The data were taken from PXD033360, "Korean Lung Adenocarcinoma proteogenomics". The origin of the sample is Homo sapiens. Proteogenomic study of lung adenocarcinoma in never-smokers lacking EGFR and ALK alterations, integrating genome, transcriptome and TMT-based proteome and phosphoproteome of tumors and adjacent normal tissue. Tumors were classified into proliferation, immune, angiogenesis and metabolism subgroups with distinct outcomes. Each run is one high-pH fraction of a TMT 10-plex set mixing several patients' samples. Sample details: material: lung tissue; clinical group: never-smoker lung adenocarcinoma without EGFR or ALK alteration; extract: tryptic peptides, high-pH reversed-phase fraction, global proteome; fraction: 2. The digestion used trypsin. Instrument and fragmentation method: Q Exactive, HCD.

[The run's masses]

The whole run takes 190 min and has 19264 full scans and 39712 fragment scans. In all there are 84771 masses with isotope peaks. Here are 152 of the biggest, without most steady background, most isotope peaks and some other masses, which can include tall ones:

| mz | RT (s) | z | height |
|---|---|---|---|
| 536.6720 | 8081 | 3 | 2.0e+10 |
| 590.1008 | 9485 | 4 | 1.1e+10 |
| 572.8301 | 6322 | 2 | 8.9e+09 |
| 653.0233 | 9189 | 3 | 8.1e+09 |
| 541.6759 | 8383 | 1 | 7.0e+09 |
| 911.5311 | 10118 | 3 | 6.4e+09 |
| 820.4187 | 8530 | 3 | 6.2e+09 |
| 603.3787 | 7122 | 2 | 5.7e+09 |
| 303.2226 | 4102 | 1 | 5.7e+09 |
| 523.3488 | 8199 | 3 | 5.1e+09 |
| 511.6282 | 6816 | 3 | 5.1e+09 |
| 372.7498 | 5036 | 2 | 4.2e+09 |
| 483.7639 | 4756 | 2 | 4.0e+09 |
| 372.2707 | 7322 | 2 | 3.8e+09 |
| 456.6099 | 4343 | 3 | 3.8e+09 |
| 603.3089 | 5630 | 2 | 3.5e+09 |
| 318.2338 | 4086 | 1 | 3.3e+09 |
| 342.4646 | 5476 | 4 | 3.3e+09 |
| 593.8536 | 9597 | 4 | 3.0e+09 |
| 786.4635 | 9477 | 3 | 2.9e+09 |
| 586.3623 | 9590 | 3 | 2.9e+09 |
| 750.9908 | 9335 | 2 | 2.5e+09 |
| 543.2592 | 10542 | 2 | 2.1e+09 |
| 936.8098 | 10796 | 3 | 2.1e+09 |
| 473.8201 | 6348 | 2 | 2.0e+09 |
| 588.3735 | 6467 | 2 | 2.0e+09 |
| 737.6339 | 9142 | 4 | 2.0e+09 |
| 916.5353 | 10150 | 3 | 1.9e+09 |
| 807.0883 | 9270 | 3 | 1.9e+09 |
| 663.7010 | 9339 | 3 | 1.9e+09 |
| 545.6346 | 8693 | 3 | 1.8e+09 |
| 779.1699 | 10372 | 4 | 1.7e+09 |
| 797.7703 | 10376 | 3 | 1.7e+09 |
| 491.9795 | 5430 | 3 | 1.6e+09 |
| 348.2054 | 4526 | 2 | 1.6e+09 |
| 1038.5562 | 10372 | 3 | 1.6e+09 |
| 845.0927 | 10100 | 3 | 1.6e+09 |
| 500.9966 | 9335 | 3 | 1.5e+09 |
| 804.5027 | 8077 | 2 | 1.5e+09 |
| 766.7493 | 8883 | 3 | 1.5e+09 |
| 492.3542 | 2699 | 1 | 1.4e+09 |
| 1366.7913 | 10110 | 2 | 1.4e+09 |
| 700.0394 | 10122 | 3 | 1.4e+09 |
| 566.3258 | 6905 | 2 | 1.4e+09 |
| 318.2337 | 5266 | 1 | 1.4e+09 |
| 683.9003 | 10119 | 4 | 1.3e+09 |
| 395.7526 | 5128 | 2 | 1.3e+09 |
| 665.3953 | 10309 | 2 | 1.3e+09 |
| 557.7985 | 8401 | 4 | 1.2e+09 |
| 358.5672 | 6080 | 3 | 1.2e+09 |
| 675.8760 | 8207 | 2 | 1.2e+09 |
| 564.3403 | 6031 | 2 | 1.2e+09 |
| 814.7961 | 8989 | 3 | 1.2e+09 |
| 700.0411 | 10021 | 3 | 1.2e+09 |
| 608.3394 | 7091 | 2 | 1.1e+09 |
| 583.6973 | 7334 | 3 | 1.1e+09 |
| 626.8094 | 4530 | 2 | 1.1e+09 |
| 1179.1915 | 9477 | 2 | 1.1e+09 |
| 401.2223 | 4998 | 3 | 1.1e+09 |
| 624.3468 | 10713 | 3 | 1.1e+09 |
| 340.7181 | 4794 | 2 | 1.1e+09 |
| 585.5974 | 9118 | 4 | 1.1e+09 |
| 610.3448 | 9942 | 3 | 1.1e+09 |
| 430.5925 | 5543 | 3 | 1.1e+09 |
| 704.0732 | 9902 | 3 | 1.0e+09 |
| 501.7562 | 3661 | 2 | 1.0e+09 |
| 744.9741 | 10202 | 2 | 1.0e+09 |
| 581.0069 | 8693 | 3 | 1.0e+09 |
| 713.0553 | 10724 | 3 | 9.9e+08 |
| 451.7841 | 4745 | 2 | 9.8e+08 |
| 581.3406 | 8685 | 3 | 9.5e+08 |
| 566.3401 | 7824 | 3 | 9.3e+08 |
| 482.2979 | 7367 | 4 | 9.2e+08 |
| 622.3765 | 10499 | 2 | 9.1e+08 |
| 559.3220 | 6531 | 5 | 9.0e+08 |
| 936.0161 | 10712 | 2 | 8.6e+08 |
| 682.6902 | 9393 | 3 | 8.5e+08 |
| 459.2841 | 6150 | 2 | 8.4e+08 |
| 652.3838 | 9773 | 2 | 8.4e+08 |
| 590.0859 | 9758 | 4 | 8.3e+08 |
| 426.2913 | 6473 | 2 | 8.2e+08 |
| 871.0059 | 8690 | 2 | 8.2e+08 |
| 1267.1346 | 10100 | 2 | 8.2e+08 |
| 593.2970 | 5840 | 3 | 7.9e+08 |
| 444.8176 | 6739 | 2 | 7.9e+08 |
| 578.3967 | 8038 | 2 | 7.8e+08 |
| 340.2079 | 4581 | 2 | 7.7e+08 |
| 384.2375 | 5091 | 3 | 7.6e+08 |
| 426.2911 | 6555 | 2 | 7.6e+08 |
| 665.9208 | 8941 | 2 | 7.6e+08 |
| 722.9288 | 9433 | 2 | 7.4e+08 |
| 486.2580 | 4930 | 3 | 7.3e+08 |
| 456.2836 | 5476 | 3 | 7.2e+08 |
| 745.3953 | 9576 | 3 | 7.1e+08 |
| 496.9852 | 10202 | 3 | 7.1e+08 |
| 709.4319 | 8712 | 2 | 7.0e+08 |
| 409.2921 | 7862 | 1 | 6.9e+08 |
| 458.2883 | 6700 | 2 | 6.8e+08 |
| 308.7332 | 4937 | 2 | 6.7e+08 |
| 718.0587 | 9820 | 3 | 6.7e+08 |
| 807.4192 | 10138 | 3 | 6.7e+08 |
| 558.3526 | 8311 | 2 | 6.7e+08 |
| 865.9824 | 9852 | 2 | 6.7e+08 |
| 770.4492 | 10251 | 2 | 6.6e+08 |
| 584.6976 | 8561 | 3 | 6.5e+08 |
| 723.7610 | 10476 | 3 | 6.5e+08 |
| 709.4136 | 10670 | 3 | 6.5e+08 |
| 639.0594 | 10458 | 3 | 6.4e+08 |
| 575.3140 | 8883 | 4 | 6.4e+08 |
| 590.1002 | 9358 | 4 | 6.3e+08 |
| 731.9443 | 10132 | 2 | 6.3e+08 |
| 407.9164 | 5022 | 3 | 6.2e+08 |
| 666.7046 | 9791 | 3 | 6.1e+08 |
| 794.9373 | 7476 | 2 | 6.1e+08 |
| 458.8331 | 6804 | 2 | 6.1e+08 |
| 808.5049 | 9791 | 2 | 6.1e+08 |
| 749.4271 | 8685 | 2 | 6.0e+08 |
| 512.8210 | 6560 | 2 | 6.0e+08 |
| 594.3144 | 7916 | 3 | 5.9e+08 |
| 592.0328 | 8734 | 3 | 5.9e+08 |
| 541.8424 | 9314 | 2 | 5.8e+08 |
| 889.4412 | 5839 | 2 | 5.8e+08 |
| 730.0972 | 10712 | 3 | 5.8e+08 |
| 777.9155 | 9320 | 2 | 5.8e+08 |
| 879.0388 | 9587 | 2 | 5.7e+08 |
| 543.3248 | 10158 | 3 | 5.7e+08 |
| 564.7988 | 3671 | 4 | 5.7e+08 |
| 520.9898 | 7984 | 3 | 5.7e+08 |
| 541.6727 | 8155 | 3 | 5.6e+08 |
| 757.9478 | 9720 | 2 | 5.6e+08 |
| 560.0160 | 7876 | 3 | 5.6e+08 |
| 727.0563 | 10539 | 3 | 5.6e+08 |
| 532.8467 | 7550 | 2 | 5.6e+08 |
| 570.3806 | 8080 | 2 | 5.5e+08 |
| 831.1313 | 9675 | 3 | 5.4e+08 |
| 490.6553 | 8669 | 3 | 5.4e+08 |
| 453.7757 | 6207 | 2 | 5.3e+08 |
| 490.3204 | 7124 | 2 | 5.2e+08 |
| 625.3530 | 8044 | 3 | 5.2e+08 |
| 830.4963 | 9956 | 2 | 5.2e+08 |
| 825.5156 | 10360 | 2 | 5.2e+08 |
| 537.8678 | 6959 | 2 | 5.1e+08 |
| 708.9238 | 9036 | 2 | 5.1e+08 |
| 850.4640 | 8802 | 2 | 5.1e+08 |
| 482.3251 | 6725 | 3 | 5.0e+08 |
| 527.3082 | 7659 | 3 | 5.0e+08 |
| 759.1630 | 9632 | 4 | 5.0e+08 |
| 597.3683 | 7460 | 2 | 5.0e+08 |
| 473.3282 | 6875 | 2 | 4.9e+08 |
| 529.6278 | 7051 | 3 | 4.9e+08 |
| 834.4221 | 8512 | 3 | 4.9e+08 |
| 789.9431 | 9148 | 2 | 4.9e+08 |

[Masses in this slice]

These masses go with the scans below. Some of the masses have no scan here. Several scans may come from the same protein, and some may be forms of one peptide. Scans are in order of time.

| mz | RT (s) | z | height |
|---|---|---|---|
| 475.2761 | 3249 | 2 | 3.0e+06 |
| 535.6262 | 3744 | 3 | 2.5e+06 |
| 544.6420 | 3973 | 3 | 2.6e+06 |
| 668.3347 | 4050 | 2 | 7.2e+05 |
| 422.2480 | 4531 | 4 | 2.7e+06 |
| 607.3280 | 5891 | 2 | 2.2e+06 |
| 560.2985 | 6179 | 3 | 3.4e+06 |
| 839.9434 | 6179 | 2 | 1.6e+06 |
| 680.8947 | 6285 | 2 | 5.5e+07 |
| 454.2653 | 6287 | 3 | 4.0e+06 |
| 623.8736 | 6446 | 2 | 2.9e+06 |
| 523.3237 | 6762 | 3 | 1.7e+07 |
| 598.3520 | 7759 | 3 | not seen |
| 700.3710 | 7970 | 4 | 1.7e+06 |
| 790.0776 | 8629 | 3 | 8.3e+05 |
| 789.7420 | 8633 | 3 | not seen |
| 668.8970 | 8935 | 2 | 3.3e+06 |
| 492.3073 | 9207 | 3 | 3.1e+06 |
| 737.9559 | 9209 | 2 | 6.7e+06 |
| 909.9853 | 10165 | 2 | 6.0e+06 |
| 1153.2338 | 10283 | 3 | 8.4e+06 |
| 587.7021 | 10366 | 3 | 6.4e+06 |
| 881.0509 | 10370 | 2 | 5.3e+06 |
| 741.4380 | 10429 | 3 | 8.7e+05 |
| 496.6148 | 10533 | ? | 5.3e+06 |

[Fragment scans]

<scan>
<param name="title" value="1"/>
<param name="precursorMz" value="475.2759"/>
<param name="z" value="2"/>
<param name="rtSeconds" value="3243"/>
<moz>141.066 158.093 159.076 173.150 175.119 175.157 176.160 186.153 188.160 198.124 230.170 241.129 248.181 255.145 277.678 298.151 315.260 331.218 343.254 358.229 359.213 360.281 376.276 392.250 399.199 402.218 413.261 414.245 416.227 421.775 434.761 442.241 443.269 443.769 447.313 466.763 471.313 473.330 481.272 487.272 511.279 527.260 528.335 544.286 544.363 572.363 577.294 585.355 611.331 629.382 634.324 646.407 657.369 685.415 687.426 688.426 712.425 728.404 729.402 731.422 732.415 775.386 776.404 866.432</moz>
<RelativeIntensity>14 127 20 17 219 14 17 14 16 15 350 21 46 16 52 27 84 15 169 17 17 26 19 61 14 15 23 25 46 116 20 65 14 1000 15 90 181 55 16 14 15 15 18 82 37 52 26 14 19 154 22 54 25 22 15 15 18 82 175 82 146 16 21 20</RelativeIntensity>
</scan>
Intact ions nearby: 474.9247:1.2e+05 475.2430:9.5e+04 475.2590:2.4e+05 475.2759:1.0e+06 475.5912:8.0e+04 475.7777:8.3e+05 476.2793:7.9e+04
Candidate: unassigned

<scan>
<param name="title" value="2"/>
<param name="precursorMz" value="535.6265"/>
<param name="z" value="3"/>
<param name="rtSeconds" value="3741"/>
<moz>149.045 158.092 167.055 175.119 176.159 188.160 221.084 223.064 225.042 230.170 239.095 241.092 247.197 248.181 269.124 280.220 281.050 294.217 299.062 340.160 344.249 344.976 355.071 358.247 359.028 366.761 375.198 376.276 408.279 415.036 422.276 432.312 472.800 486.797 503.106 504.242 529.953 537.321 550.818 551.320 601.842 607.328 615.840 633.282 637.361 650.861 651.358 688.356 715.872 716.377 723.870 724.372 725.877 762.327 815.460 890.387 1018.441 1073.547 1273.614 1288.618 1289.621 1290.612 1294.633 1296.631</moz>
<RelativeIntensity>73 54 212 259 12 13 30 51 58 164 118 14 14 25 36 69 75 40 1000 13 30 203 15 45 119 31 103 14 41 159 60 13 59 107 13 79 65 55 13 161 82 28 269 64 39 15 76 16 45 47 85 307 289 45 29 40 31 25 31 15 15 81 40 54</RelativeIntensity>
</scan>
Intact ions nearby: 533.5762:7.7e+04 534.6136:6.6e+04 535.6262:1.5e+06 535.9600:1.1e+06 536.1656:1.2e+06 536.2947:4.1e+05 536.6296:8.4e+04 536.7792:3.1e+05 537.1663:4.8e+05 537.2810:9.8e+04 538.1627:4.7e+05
Candidate: (tmt)-K(tmt)QQEEEAER
How sure: confident
Alternative assignments: none close
Protein: Unconventional myosin-VI (MYO6, Q9UM54)
Assigned peaks:
158.092	y_1-NH3+
175.119	y_1+
230.170	tag ion
294.217	b_1++
358.247	b_2++
375.198	y_3+
422.276	b_3++
486.797	b_4++
504.242	y_4+
529.953	prec-NH3+++
551.320	b_5++
607.328	b_6-NH3++
615.840	b_6++
633.282	y_5+
651.358	b_7++
762.327	y_6+
890.387	y_7+
1018.441	y_8+

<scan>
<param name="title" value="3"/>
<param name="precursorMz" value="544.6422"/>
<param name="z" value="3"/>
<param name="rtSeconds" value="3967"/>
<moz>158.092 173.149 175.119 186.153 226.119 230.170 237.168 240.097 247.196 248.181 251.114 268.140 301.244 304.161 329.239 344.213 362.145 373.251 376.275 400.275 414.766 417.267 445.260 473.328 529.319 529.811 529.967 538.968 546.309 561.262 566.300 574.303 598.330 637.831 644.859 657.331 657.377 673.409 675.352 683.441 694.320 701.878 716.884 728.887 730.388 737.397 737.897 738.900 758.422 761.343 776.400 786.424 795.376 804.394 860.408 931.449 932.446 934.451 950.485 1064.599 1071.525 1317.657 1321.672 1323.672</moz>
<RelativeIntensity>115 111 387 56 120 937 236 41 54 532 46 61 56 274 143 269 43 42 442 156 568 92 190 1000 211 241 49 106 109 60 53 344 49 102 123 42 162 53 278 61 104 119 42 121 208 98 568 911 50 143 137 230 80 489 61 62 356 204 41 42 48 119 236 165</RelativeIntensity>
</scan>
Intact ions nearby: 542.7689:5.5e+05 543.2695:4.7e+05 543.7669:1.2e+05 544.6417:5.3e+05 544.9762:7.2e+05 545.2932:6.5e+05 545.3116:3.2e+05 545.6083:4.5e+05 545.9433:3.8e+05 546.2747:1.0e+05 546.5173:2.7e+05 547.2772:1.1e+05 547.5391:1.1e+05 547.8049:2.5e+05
Candidate: (tmt)-NTETEQRAPK(tmt)
How sure: confident
Alternative assignments: none close
Protein: Unconventional myosin-VI (MYO6, Q9UM54)
Assigned peaks:
230.170	tag ion
237.168	y_2++
344.213	b_1+
376.275	y_1+
414.766	y_5++
417.267	a_2+
445.260	b_2+
473.328	y_2+
529.811	y_7++
538.968	prec-NH3+++
546.309	a_3+
574.303	b_3+
644.859	y_9++
675.352	b_4+
683.441	y_4-NH3+
776.400	a_5+
804.394	b_5+
932.446	b_6+
1071.525	b_7-NH3+

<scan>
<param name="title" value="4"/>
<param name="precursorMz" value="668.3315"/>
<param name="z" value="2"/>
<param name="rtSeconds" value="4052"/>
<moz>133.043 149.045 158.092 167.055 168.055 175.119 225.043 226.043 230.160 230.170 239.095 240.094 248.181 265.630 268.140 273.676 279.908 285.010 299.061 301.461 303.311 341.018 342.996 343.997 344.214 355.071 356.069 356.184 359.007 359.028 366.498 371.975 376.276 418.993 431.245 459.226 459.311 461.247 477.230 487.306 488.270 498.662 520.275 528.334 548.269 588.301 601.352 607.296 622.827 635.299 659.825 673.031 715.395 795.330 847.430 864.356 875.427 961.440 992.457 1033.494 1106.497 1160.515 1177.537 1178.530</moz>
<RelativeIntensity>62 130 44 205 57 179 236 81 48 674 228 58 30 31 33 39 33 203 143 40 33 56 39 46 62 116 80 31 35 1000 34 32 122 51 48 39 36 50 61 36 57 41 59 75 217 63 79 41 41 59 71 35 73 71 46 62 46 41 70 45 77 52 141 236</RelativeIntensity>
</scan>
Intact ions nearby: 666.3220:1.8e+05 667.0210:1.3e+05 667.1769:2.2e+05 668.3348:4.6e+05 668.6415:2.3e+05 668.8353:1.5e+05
Candidate: (tmt)-NSGLNC(cam)GTQR
How sure: probable
Alternative assignments: none close
Protein: Transcriptional repressor NF-X1 (NFX1, Q12986)
Assigned peaks:
133.043	imm(C(cam))
158.092	y_1-NH3+
175.119	y_1+
230.170	tag ion
344.214	b_1+
431.245	b_2+
461.247	y_4+
488.270	b_3+
601.352	b_4+
659.825	prec-NH3++
715.395	b_5+
847.430	a_6+
875.427	b_6+
992.457	y_9+
1033.494	b_8+

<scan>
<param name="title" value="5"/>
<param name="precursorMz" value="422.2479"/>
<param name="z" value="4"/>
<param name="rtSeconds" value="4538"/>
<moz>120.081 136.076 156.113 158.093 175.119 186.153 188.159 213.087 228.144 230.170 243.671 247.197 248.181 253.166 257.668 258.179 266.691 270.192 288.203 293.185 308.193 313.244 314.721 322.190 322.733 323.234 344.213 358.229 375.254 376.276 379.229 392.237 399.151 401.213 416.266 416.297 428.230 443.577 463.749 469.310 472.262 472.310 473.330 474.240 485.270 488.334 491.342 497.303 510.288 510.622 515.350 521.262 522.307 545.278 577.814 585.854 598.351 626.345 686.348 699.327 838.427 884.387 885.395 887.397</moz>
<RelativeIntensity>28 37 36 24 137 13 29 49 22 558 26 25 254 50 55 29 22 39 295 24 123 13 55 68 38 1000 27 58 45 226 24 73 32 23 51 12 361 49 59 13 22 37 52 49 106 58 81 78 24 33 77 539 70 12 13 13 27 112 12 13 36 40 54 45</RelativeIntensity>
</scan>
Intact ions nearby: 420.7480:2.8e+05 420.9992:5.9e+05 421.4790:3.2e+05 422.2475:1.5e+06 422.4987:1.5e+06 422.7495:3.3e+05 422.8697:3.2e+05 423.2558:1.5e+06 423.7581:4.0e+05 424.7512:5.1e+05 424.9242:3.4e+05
Candidate: (tmt)-QREPDADIRK(tmt)
How sure: confident
Alternative assignments: none close
Protein: Protein HGH1 homolog (HGH1, Q9BTY7)
Assigned peaks:
213.087	int. PD
230.170	tag ion
257.668	b_2++
258.179	y_2-NH3++
266.691	y_2++
270.192	int. IR
314.721	y_3-NH3++
322.190	b_3++
323.234	y_3++
358.229	b_1+
376.276	y_1+
399.151	int. PDAD
416.266	y_5++
428.230	b_5++
463.749	b_6++
497.303	b_2-NH3+
515.350	y_2-NH3+
521.262	b_7++
522.307	y_7++
626.345	b_3-NH3+
838.427	b_5-NH3+

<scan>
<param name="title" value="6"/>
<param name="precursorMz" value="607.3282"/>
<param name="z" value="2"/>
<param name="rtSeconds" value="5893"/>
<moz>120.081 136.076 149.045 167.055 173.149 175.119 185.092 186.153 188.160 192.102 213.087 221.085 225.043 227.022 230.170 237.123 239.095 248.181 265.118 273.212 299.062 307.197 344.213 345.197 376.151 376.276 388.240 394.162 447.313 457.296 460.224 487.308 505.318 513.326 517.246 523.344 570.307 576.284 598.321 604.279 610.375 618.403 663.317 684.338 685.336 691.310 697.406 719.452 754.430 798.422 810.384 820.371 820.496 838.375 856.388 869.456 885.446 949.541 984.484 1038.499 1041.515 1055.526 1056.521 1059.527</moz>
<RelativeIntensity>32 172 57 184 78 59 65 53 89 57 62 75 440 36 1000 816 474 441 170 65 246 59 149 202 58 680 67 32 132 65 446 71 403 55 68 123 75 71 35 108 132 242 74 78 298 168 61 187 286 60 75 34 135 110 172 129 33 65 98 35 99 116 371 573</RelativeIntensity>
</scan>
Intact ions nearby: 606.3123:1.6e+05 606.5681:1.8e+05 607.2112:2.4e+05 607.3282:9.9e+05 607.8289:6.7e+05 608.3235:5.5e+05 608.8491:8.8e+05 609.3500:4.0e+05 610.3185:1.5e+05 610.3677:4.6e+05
Candidate: (tmt)-DDGSSFK(tmt)
How sure: confident
Alternative assignments: none close
Protein: Replication factor C subunit 1 (RFC1, P35251)
Assigned peaks:
120.081	imm(F)
230.170	tag ion
345.197	b_1+
376.276	y_1+
460.224	b_2+
517.246	b_3+
523.344	y_2+
576.284	a_4+
598.321	prec-H2O++
604.279	b_4+
610.375	y_3+
663.317	a_5+
691.310	b_5+
697.406	y_4+
754.430	y_5+
810.384	a_6+
820.371	b_6-H2O+
838.375	b_6+
869.456	y_6+

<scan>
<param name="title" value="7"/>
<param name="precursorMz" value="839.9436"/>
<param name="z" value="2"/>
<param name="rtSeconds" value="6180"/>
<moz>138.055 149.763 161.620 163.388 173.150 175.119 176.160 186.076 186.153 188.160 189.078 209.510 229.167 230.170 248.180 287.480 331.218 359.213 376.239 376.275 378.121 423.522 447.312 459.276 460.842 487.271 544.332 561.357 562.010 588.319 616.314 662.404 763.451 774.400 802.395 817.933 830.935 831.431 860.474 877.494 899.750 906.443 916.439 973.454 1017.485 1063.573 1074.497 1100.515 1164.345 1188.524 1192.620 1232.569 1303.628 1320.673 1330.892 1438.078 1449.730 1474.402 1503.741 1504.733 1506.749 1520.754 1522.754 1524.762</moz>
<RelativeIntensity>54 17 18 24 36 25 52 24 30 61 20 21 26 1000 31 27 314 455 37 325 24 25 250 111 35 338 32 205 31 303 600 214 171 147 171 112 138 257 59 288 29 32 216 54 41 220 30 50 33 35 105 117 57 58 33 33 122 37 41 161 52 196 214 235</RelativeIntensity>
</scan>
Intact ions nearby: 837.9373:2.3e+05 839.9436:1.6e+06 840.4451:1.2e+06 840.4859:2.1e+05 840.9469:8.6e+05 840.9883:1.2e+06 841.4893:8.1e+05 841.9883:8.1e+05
Candidate: (tmt)-EQEWNTTNAK(tmt)
How sure: confident
Alternative assignments: none close
Protein: RAB7A-interacting MON1-CCZ1 complex subunit 1 (RIMOC1, A6NDU8)
Assigned peaks:
230.170	tag ion
331.218	a_1+
359.213	b_1+
376.275	y_1+
447.312	y_2+
459.276	a_2+
487.271	b_2+
544.332	y_3-NH3+
561.357	y_3+
588.319	a_3+
616.314	b_3+
662.404	y_4+
763.451	y_5+
774.400	a_4+
802.395	b_4+
830.935	prec-H2O++
831.431	prec-NH3++
860.474	y_6-NH3+
877.494	y_6+
916.439	b_5+
1017.485	b_6+
1063.573	y_7+
1100.515	b_7-H2O+
1192.620	y_8+
1232.569	b_8+
1320.673	y_9+

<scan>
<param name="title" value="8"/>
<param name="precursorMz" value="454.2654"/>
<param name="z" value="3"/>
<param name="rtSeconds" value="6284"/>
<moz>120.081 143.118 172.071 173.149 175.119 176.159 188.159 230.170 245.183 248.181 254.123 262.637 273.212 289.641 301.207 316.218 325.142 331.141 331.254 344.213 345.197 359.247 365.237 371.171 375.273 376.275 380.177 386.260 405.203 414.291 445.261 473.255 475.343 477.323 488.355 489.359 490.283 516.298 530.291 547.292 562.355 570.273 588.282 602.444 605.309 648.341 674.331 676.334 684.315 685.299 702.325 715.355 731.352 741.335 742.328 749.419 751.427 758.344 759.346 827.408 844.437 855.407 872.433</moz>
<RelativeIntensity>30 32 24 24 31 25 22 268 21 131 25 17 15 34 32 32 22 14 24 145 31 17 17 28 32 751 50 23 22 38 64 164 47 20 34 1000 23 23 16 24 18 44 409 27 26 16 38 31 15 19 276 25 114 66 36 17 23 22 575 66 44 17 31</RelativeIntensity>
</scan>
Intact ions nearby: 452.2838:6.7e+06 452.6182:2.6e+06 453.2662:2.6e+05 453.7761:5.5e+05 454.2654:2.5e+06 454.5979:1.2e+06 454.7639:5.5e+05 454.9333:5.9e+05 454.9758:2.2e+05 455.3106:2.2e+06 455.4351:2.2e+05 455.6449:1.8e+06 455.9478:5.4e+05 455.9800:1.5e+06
Candidate: (tmt)-NEDNGIIK(tmt)
How sure: confident
Alternative assignments: none close
Protein: Large ribosomal subunit protein uL4 (RPL4, P36578)
Assigned peaks:
172.071	int. NG
230.170	tag ion
245.183	y_2++
316.218	a_1+
344.213	b_1+
359.247	y_1-NH3+
376.275	y_1+
445.261	a_2+
473.255	b_2+
489.359	y_2+
570.273	b_3-H2O+
588.282	b_3+
602.444	y_3+
674.331	a_4+
684.315	b_4-H2O+
685.299	b_4-NH3+
702.325	b_4+
731.352	a_5+
741.335	b_5-H2O+
759.346	b_5+
844.437	a_6+
855.407	b_6-NH3+
872.433	b_6+

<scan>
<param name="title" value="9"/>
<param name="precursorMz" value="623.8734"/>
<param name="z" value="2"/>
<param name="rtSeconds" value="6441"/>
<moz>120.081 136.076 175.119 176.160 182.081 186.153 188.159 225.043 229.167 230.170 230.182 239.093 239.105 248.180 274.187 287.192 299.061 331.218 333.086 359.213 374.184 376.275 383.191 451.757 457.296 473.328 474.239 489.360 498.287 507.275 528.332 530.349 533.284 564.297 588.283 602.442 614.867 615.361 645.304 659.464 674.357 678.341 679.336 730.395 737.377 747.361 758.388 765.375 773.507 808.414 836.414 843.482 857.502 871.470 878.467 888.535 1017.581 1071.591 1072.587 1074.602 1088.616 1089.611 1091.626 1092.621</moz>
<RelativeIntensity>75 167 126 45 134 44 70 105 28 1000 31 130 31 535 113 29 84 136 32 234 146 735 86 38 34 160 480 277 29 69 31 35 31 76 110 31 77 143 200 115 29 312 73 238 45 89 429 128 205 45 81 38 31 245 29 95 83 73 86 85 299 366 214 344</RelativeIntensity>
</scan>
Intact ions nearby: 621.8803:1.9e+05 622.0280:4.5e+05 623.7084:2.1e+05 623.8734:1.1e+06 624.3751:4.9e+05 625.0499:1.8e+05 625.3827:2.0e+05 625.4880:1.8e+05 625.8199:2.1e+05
Against scan 8, the neutral mass is about 114.04 Da lighter. Recurring here: scan 8's y_1+, y_2+ and y_3+. Shifted by that mass: that scan's b_2+ to 359.213 (b_1+ here), b_3+ to 474.239 (b_2+ here), b_4+ to 588.283 (b_3+ here), b_5+ to 645.304 (b_4+ here), b_6+ to 758.388 (b_5+ here).
Candidate: (tmt)-EDNGIIK(tmt)
How sure: confident
Alternative assignments: none close
Protein: Large ribosomal subunit protein uL4 (RPL4, P36578)
Assigned peaks:
230.170	tag ion
331.218	a_1+
359.213	b_1+
376.275	y_1+
474.239	b_2+
489.360	y_2+
588.283	b_3+
602.442	y_3+
614.867	prec-H2O++
615.361	prec-NH3++
645.304	b_4+
659.464	y_4+
730.395	a_5+
758.388	b_5+
773.507	y_5+
843.482	a_6+
871.470	b_6+
888.535	y_6+

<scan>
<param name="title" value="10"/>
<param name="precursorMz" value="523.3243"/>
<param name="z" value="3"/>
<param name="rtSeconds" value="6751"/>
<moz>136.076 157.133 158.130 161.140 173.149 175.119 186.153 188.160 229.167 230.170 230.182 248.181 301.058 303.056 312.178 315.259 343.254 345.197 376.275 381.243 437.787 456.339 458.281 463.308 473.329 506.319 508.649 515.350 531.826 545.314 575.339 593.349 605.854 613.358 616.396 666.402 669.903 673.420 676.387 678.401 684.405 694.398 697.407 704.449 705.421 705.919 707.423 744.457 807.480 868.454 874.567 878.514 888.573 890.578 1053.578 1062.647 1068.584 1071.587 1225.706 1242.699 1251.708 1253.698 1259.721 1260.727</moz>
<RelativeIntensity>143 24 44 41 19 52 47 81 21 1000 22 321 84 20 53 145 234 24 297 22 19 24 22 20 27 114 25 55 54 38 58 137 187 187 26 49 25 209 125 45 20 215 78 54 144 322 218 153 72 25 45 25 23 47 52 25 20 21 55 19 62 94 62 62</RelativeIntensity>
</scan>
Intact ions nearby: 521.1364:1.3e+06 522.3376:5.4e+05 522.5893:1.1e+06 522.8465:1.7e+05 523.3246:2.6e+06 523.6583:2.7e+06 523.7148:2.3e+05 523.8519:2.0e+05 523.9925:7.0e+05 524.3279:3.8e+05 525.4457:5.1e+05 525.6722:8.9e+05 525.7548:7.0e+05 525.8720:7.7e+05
Candidate: (tmt)-IYSTLAGTRK(tmt)
How sure: confident
Alternative assignments: none close
Protein: Electrogenic aspartate/glutamate antiporter SLC25A13, mitochondrial (SLC25A13, Q9UJS0) (or a close relative)
Assigned peaks:
136.076	imm(Y)
230.170	tag ion
315.259	a_1+
343.254	b_1+
376.275	y_1+
381.243	y_5++
437.787	y_6++
506.319	b_2+
515.350	y_2-NH3+
531.826	y_8++
575.339	b_3-H2O+
593.349	b_3+
613.358	y_9++
616.396	y_3-NH3+
666.402	a_4+
673.420	y_4-NH3+
676.387	b_4-H2O+
694.398	b_4+
744.457	y_5-NH3+
807.480	b_5+
874.567	y_6+
878.514	b_6+
1062.647	y_8+
1225.706	y_9+

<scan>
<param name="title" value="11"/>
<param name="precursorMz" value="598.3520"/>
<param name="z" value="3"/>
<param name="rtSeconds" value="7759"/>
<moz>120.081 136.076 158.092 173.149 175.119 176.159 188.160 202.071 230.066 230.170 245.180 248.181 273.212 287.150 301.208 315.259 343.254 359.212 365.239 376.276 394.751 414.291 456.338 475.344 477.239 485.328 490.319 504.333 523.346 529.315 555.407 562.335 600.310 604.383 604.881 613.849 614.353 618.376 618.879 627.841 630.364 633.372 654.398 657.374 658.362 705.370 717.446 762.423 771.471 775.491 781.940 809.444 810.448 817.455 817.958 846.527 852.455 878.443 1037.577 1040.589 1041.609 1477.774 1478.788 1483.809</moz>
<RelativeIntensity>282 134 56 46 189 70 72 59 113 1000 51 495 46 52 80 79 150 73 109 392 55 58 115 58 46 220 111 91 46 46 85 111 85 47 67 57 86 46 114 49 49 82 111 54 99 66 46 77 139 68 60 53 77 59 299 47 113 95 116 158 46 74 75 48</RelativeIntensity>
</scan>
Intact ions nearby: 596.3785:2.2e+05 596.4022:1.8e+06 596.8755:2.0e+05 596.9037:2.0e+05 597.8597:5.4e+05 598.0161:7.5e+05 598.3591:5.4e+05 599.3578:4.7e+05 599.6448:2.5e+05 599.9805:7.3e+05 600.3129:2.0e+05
Candidate: (tmt)-ALAFRLEEEQK(tmt) isolated at M+1
How sure: confident
Alternative assignments: none close
Protein: Endoplasmic reticulum mannosyl-oligosaccharide 1,2-alpha-mannosidase (MAN1B1, Q9UKM7)
Assigned peaks:
120.081	imm(F)
230.170	tag ion
273.212	a_1+
301.208	b_1+
376.276	y_1+
394.751	b_5++
414.291	b_2+
485.328	b_3+
504.333	y_2+
633.372	y_3+
762.423	y_4+
771.471	b_5-NH3+

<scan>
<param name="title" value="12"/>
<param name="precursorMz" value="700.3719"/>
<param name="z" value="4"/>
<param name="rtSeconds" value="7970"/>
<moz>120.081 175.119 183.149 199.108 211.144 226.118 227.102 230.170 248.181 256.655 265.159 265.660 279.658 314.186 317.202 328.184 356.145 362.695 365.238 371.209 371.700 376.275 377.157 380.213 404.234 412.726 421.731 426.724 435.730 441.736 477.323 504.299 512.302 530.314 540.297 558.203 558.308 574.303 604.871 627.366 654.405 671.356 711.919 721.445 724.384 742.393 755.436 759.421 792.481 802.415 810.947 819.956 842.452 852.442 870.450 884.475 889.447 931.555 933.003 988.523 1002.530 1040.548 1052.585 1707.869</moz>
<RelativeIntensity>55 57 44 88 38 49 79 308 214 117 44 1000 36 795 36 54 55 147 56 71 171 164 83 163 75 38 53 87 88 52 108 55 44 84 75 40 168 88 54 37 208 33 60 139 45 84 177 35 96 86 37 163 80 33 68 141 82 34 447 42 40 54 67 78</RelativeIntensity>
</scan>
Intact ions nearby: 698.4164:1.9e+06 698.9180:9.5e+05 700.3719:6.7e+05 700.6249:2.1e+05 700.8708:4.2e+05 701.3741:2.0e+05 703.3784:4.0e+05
Candidate: (tmt)-SSM(ox)APSQPEESDVFLRAPFTK(tmt)
How sure: probable
Alternative assignments: none close
Protein: Uncharacterized protein FLJ45252 (Q6ZSR9)
Assigned peaks:
120.081	imm(F)
230.170	tag ion
317.202	b_1+
356.145	int. PEE
376.275	y_1+
404.234	b_2+
477.323	y_2+
558.203	int. PEESD
558.308	b_4-CH4SO+
604.871	y_8++
654.405	y_9++
711.919	y_10++
721.445	y_4+
742.393	b_6-CH4SO+
755.436	y_11++
792.481	y_5+
810.947	y_12-H2O++
819.956	y_12++
870.450	b_7-CH4SO+
884.475	y_13++
931.555	y_6-NH3+
933.003	y_14++
988.523	y_15-NH3++
1040.548	y_16++

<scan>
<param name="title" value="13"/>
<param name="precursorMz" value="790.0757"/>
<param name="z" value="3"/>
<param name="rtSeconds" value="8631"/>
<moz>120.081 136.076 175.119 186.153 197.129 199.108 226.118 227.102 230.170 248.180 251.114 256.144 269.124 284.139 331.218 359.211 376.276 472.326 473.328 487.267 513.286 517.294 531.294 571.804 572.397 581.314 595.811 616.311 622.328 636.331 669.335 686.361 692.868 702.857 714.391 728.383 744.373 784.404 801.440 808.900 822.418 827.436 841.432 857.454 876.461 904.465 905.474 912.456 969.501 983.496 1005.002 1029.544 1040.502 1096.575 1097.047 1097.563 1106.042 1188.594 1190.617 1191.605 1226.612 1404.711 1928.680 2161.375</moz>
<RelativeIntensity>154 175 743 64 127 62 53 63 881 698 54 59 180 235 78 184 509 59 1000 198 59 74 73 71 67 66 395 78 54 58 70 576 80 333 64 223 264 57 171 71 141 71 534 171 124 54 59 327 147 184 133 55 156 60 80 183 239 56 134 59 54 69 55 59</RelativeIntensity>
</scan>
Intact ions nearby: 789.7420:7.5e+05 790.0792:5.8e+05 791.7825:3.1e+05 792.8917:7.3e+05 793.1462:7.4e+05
Candidate: (tmt)-EQEQLERELAPEPWVER isolated at M+1
How sure: confident
Alternative assignments: none close
Protein: Protein HGH1 homolog (HGH1, Q9BTY7)
Assigned peaks:
175.119	y_1+
230.170	tag ion
331.218	a_1+
359.211	b_1+
487.267	b_2+
571.804	b_7++
616.311	b_3+
636.331	b_8++
669.335	y_5-NH3+
686.361	y_5+
692.868	b_9++
728.383	b_10++
744.373	b_4+
841.432	b_12++
857.454	b_5+
876.461	y_14++
912.456	y_7+
983.496	y_8+
1005.002	y_16++
1096.575	y_9+
1097.047	b_16++

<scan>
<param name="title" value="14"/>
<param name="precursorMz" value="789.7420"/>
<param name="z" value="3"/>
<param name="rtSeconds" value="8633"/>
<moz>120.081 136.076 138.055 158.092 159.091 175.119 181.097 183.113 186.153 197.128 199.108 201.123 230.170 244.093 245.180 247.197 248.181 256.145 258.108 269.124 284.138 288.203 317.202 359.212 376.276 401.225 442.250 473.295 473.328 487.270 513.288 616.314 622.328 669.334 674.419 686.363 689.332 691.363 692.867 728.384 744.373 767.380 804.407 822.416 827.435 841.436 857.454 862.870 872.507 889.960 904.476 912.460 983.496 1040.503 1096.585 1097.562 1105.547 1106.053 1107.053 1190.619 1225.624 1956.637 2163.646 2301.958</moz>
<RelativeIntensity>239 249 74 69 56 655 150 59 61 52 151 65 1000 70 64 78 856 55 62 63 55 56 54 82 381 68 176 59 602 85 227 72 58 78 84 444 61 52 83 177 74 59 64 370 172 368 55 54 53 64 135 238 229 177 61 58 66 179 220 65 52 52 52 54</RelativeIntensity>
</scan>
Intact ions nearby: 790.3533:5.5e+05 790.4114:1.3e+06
Candidate: (tmt)-EQEQLERELAPEPWVER
How sure: confident
Alternative assignments: none close
Protein: Protein HGH1 homolog (HGH1, Q9BTY7)
Assigned peaks:
158.092	y_1-NH3+
159.091	imm(W)
175.119	y_1+
230.170	tag ion
359.212	b_1+
487.270	b_2+
616.314	b_3+
669.334	y_5-NH3+
686.363	y_5+
691.363	y_11++
692.867	b_9++
728.384	b_10++
744.373	b_4+
841.436	b_12++
857.454	b_5+
889.960	b_13++
912.460	y_7+
983.496	y_8+
1096.585	y_9+
1225.624	y_10+

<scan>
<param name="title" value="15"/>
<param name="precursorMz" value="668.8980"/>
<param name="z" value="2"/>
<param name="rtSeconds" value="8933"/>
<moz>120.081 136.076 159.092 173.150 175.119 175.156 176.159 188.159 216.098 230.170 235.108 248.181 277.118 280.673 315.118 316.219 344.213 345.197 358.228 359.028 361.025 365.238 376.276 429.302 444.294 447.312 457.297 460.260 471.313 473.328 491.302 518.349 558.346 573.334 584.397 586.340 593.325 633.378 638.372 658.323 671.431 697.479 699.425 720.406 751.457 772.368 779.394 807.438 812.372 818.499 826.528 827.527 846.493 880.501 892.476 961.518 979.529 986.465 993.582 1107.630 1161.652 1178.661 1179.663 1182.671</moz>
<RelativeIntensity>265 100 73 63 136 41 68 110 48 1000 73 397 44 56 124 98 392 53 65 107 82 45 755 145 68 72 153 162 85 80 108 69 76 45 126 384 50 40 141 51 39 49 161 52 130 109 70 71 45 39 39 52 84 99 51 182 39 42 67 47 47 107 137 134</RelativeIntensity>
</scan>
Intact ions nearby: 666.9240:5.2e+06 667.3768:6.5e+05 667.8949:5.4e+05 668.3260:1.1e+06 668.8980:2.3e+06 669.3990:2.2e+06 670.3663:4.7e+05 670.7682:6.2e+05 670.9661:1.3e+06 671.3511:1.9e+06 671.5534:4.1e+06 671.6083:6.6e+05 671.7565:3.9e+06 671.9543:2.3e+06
Candidate: (tmt)-NIELFDK(tmt)
How sure: confident
Alternative assignments: none close
Protein: BTB/POZ domain-containing adapter for CUL3-mediated RhoA degradation protein 1 (KCTD13, Q8WZ19) (or a close relative)
Assigned peaks:
120.081	imm(F)
230.170	tag ion
316.219	a_1+
344.213	b_1+
376.276	y_1+
429.302	a_2+
457.297	b_2+
491.302	y_2+
558.346	a_3+
586.340	b_3+
638.372	y_3+
671.431	a_4+
699.425	b_4+
751.457	y_4+
818.499	a_5+
846.493	b_5+
880.501	y_5+
961.518	b_6+
993.582	y_6+

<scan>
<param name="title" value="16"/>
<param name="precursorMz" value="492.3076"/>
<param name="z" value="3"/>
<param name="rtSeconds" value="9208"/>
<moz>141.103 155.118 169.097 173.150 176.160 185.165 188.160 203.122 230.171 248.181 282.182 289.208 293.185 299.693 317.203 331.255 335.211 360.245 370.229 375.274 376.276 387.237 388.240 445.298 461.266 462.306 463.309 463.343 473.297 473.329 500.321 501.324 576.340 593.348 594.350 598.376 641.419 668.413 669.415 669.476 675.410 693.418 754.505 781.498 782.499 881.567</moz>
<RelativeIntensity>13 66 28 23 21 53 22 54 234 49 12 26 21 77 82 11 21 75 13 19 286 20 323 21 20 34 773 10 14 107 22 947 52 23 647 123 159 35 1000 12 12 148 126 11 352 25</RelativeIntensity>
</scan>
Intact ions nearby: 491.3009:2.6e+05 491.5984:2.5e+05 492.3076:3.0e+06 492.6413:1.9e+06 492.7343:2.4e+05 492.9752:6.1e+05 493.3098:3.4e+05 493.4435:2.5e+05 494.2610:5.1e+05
Candidate: (tmt)-SALPALVMSK(tmt)
How sure: confident
Alternative assignments: none close
Protein: Large ribosomal subunit protein uL4 (RPL4, P36578)
Assigned peaks:
141.103	int. PA-CO
169.097	int. PA
230.171	tag ion
282.182	int. ALP
289.208	a_1+
317.203	b_1+
360.245	a_2+
370.229	b_2-H2O+
376.276	y_1+
388.240	b_2+
445.298	y_2-H2O+
463.309	y_2+
473.329	a_3+
501.324	b_3+
576.340	y_3-H2O+
594.350	y_3+
598.376	b_4+
641.419	a_5+
669.415	b_5+
675.410	y_4-H2O+
693.418	y_4+
754.505	a_6+
782.499	b_6+
881.567	b_7+

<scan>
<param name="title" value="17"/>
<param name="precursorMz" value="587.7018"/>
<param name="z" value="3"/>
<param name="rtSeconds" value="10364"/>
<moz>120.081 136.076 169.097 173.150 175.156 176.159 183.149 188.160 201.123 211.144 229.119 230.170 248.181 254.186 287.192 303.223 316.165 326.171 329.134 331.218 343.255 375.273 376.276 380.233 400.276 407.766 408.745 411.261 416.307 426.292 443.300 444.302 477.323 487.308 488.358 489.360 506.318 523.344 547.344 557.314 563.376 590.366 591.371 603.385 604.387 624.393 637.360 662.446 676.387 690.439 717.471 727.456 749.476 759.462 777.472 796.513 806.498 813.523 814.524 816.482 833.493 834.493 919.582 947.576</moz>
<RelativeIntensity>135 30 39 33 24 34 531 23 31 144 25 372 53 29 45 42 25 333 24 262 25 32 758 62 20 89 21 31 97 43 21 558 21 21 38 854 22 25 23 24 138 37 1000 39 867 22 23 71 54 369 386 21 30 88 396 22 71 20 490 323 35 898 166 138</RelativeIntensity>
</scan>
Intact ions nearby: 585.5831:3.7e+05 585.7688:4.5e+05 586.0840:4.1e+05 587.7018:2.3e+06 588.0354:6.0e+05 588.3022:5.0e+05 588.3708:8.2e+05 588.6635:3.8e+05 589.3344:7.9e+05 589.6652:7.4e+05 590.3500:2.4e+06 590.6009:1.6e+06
Candidate: (tmt)-TLFVSGLPLDIK(tmt)
How sure: confident
Alternative assignments: none close
Protein: RNA-binding protein with multiple splicing (RBPMS, Q93062)
Assigned peaks:
120.081	imm(F)
183.149	int. LP-CO
201.123	int. LD-CO
211.144	int. LP
229.119	int. LD
230.170	tag ion
303.223	a_1+
326.171	int. PLD
331.218	b_1+
376.276	y_1+
407.766	y_5++
416.307	a_2+
426.292	b_2-H2O+
444.302	b_2+
489.360	y_2+
563.376	a_3+
591.371	b_3+
604.387	y_3+
662.446	a_4+
690.439	b_4+
717.471	y_4+
749.476	a_5+
759.462	b_5-H2O+
777.472	b_5+
796.513	y_5-H2O+
806.498	a_6+
814.524	y_5+
816.482	b_6-H2O+
834.493	b_6+
919.582	a_7+
947.576	b_7+

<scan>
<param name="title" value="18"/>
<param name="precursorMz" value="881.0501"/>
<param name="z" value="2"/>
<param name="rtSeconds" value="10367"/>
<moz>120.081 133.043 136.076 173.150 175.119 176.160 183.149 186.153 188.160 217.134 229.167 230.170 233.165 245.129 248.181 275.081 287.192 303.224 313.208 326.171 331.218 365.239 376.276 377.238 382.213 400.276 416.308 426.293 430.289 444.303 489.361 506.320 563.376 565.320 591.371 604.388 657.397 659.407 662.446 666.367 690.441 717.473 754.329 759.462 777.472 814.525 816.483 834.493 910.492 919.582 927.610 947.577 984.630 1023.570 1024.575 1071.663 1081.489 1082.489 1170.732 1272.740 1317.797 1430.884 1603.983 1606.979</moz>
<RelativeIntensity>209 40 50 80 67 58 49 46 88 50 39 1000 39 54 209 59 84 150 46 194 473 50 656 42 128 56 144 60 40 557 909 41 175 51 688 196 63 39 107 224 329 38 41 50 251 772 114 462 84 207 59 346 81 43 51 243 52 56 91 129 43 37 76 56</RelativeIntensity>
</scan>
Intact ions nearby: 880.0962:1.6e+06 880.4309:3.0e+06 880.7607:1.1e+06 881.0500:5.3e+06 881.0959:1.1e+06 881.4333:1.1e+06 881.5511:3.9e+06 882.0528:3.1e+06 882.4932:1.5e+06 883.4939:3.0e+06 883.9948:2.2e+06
The same neutral mass as scan 17, in a different charge state and at about the same time. Recurring here: scan 17's b_5+, b_6+, b_7+, y_1+, y_2+, y_3+, y_4+ and y_5+.
Candidate: (tmt)-TLFVSGLPLDIK(tmt)
How sure: confident
Alternative assignments: none close
Protein: RNA-binding protein with multiple splicing (RBPMS, Q93062)
Assigned peaks:
120.081	imm(F)
230.170	tag ion
303.224	a_1+
326.171	int. PLD
331.218	b_1+
376.276	y_1+
416.308	a_2+
426.293	b_2-H2O+
444.303	b_2+
489.361	y_2+
563.376	a_3+
591.371	b_3+
604.388	y_3+
659.407	y_10++
662.446	a_4+
690.441	b_4+
717.473	y_4+
759.462	b_5-H2O+
777.472	b_5+
814.525	y_5+
816.483	b_6-H2O+
834.493	b_6+
919.582	a_7+
927.610	y_6+
947.577	b_7+
984.630	y_7+
1071.663	y_8+
1170.732	y_9+
1272.740	b_10+
1317.797	y_10+
1430.884	y_11+

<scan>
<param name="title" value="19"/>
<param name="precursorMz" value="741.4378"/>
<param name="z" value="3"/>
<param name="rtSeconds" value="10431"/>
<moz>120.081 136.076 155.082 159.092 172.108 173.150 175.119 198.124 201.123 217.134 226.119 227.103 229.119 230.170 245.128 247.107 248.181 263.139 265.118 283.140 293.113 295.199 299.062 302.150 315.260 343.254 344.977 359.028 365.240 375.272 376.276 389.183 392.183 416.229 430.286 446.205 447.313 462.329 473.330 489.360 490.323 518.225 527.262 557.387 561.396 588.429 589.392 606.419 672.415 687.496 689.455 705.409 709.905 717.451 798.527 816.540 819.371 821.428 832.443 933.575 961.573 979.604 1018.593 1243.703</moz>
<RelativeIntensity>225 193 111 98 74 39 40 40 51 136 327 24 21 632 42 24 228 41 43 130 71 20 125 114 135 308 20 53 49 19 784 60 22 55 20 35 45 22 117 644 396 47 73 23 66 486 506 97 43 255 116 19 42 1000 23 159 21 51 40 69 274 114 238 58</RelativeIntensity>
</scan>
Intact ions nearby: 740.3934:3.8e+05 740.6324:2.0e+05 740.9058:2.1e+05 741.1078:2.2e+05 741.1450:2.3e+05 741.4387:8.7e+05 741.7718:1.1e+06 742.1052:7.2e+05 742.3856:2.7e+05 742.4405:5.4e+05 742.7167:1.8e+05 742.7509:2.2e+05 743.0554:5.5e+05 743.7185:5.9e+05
Candidate: (tmt)-IFVQPFGPQYEVVLK(tmt)
How sure: confident
Alternative assignments: none close
Protein: Centrosomal protein of 192 kDa (CEP192, Q8TEP8)
Assigned peaks:
120.081	imm(F)
136.076	imm(Y)
155.082	int. GP
198.124	int. QP-CO
201.123	int. EV-CO
217.134	int. PF-CO
226.119	int. QP
229.119	int. EV
230.170	tag ion
245.128	int. PF
265.118	int. YE-CO
283.140	int. GPQ
293.113	int. YE
302.150	int. PFG
315.260	a_1+
343.254	b_1+
376.276	y_1+
389.183	int. PQY
392.183	int. YEV
446.205	int. GPQY
462.329	a_2+
489.360	y_2+
490.323	b_2+
518.225	int. PQYE
527.262	int. PFGPQ
561.396	a_3+
588.429	y_3+
589.392	b_3+
687.496	y_4+
689.455	a_4+
717.451	b_4+
798.527	y_5-H2O+
816.540	y_5+
933.575	a_6+
961.573	b_6+
979.604	y_6+
1018.593	b_7+
1243.703	b_9+

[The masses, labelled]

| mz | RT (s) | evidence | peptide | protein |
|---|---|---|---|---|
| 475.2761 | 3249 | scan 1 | unknown | - |
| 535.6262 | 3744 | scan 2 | (tmt)-K(tmt)QQEEEAER | MYO6 |
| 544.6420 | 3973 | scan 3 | (tmt)-NTETEQRAPK(tmt) | MYO6 |
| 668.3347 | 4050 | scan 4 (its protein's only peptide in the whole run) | (tmt)-NSGLNC(cam)GTQR | NFX1 (rests on one peptide) |
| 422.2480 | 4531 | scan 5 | (tmt)-QREPDADIRK(tmt) | HGH1 |
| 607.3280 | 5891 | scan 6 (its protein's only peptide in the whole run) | (tmt)-DDGSSFK(tmt) | RFC1 (rests on one peptide) |
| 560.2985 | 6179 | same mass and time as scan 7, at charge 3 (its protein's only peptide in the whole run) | (tmt)-EQEWNTTNAK(tmt) | RIMOC1 (rests on one peptide) |
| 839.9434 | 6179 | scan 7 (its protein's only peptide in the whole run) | (tmt)-EQEWNTTNAK(tmt) | RIMOC1 (rests on one peptide) |
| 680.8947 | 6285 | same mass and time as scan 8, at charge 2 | (tmt)-NEDNGIIK(tmt) | RPL4 |
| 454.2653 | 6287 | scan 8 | (tmt)-NEDNGIIK(tmt) | RPL4 |
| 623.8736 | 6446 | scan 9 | (tmt)-EDNGIIK(tmt) | RPL4 |
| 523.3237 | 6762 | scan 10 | (tmt)-IYSTLAGTRK(tmt) | SLC25A13 (or a close relative) |
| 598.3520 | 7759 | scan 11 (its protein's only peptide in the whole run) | (tmt)-ALAFRLEEEQK(tmt) isolated at M+1 | MAN1B1 (rests on one peptide) |
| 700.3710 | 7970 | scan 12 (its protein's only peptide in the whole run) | (tmt)-SSM(ox)APSQPEESDVFLRAPFTK(tmt) | Uncharacterized protein FLJ45252 (Q6ZSR9) (rests on one peptide) |
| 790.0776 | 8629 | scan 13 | (tmt)-EQEQLERELAPEPWVER isolated at M+1 | HGH1 |
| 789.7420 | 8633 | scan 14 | (tmt)-EQEQLERELAPEPWVER | HGH1 |
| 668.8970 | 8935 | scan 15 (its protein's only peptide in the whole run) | (tmt)-NIELFDK(tmt) | KCTD13 (or a close relative) (rests on one peptide) |
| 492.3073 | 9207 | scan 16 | (tmt)-SALPALVMSK(tmt) | RPL4 |
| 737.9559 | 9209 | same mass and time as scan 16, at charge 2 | (tmt)-SALPALVMSK(tmt) | RPL4 |
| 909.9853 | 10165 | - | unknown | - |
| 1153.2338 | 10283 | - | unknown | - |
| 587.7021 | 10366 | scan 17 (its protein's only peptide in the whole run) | (tmt)-TLFVSGLPLDIK(tmt) | RBPMS (rests on one peptide) |
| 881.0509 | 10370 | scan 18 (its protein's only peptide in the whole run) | (tmt)-TLFVSGLPLDIK(tmt) | RBPMS (rests on one peptide) |
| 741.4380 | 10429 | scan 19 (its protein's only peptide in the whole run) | (tmt)-IFVQPFGPQYEVVLK(tmt) | CEP192 (rests on one peptide) |
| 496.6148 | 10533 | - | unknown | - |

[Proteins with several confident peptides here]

- Scans 2 and 3: 2 peptides of Unconventional myosin-VI (MYO6, Q9UM54). These scans cover residues 917-925 and 1132-1141 of its 1294 residues.
- Scans 5, 13 and 14: 2 peptides of Protein HGH1 homolog (HGH1, Q9BTY7). These scans cover residues 278-287 and 370-386 of its 390 residues.
- Scans 8, 9 and 16: 3 peptides of Large ribosomal subunit protein uL4 (RPL4, P36578). These scans cover residues 131-140 and 212-219 of its 427 residues.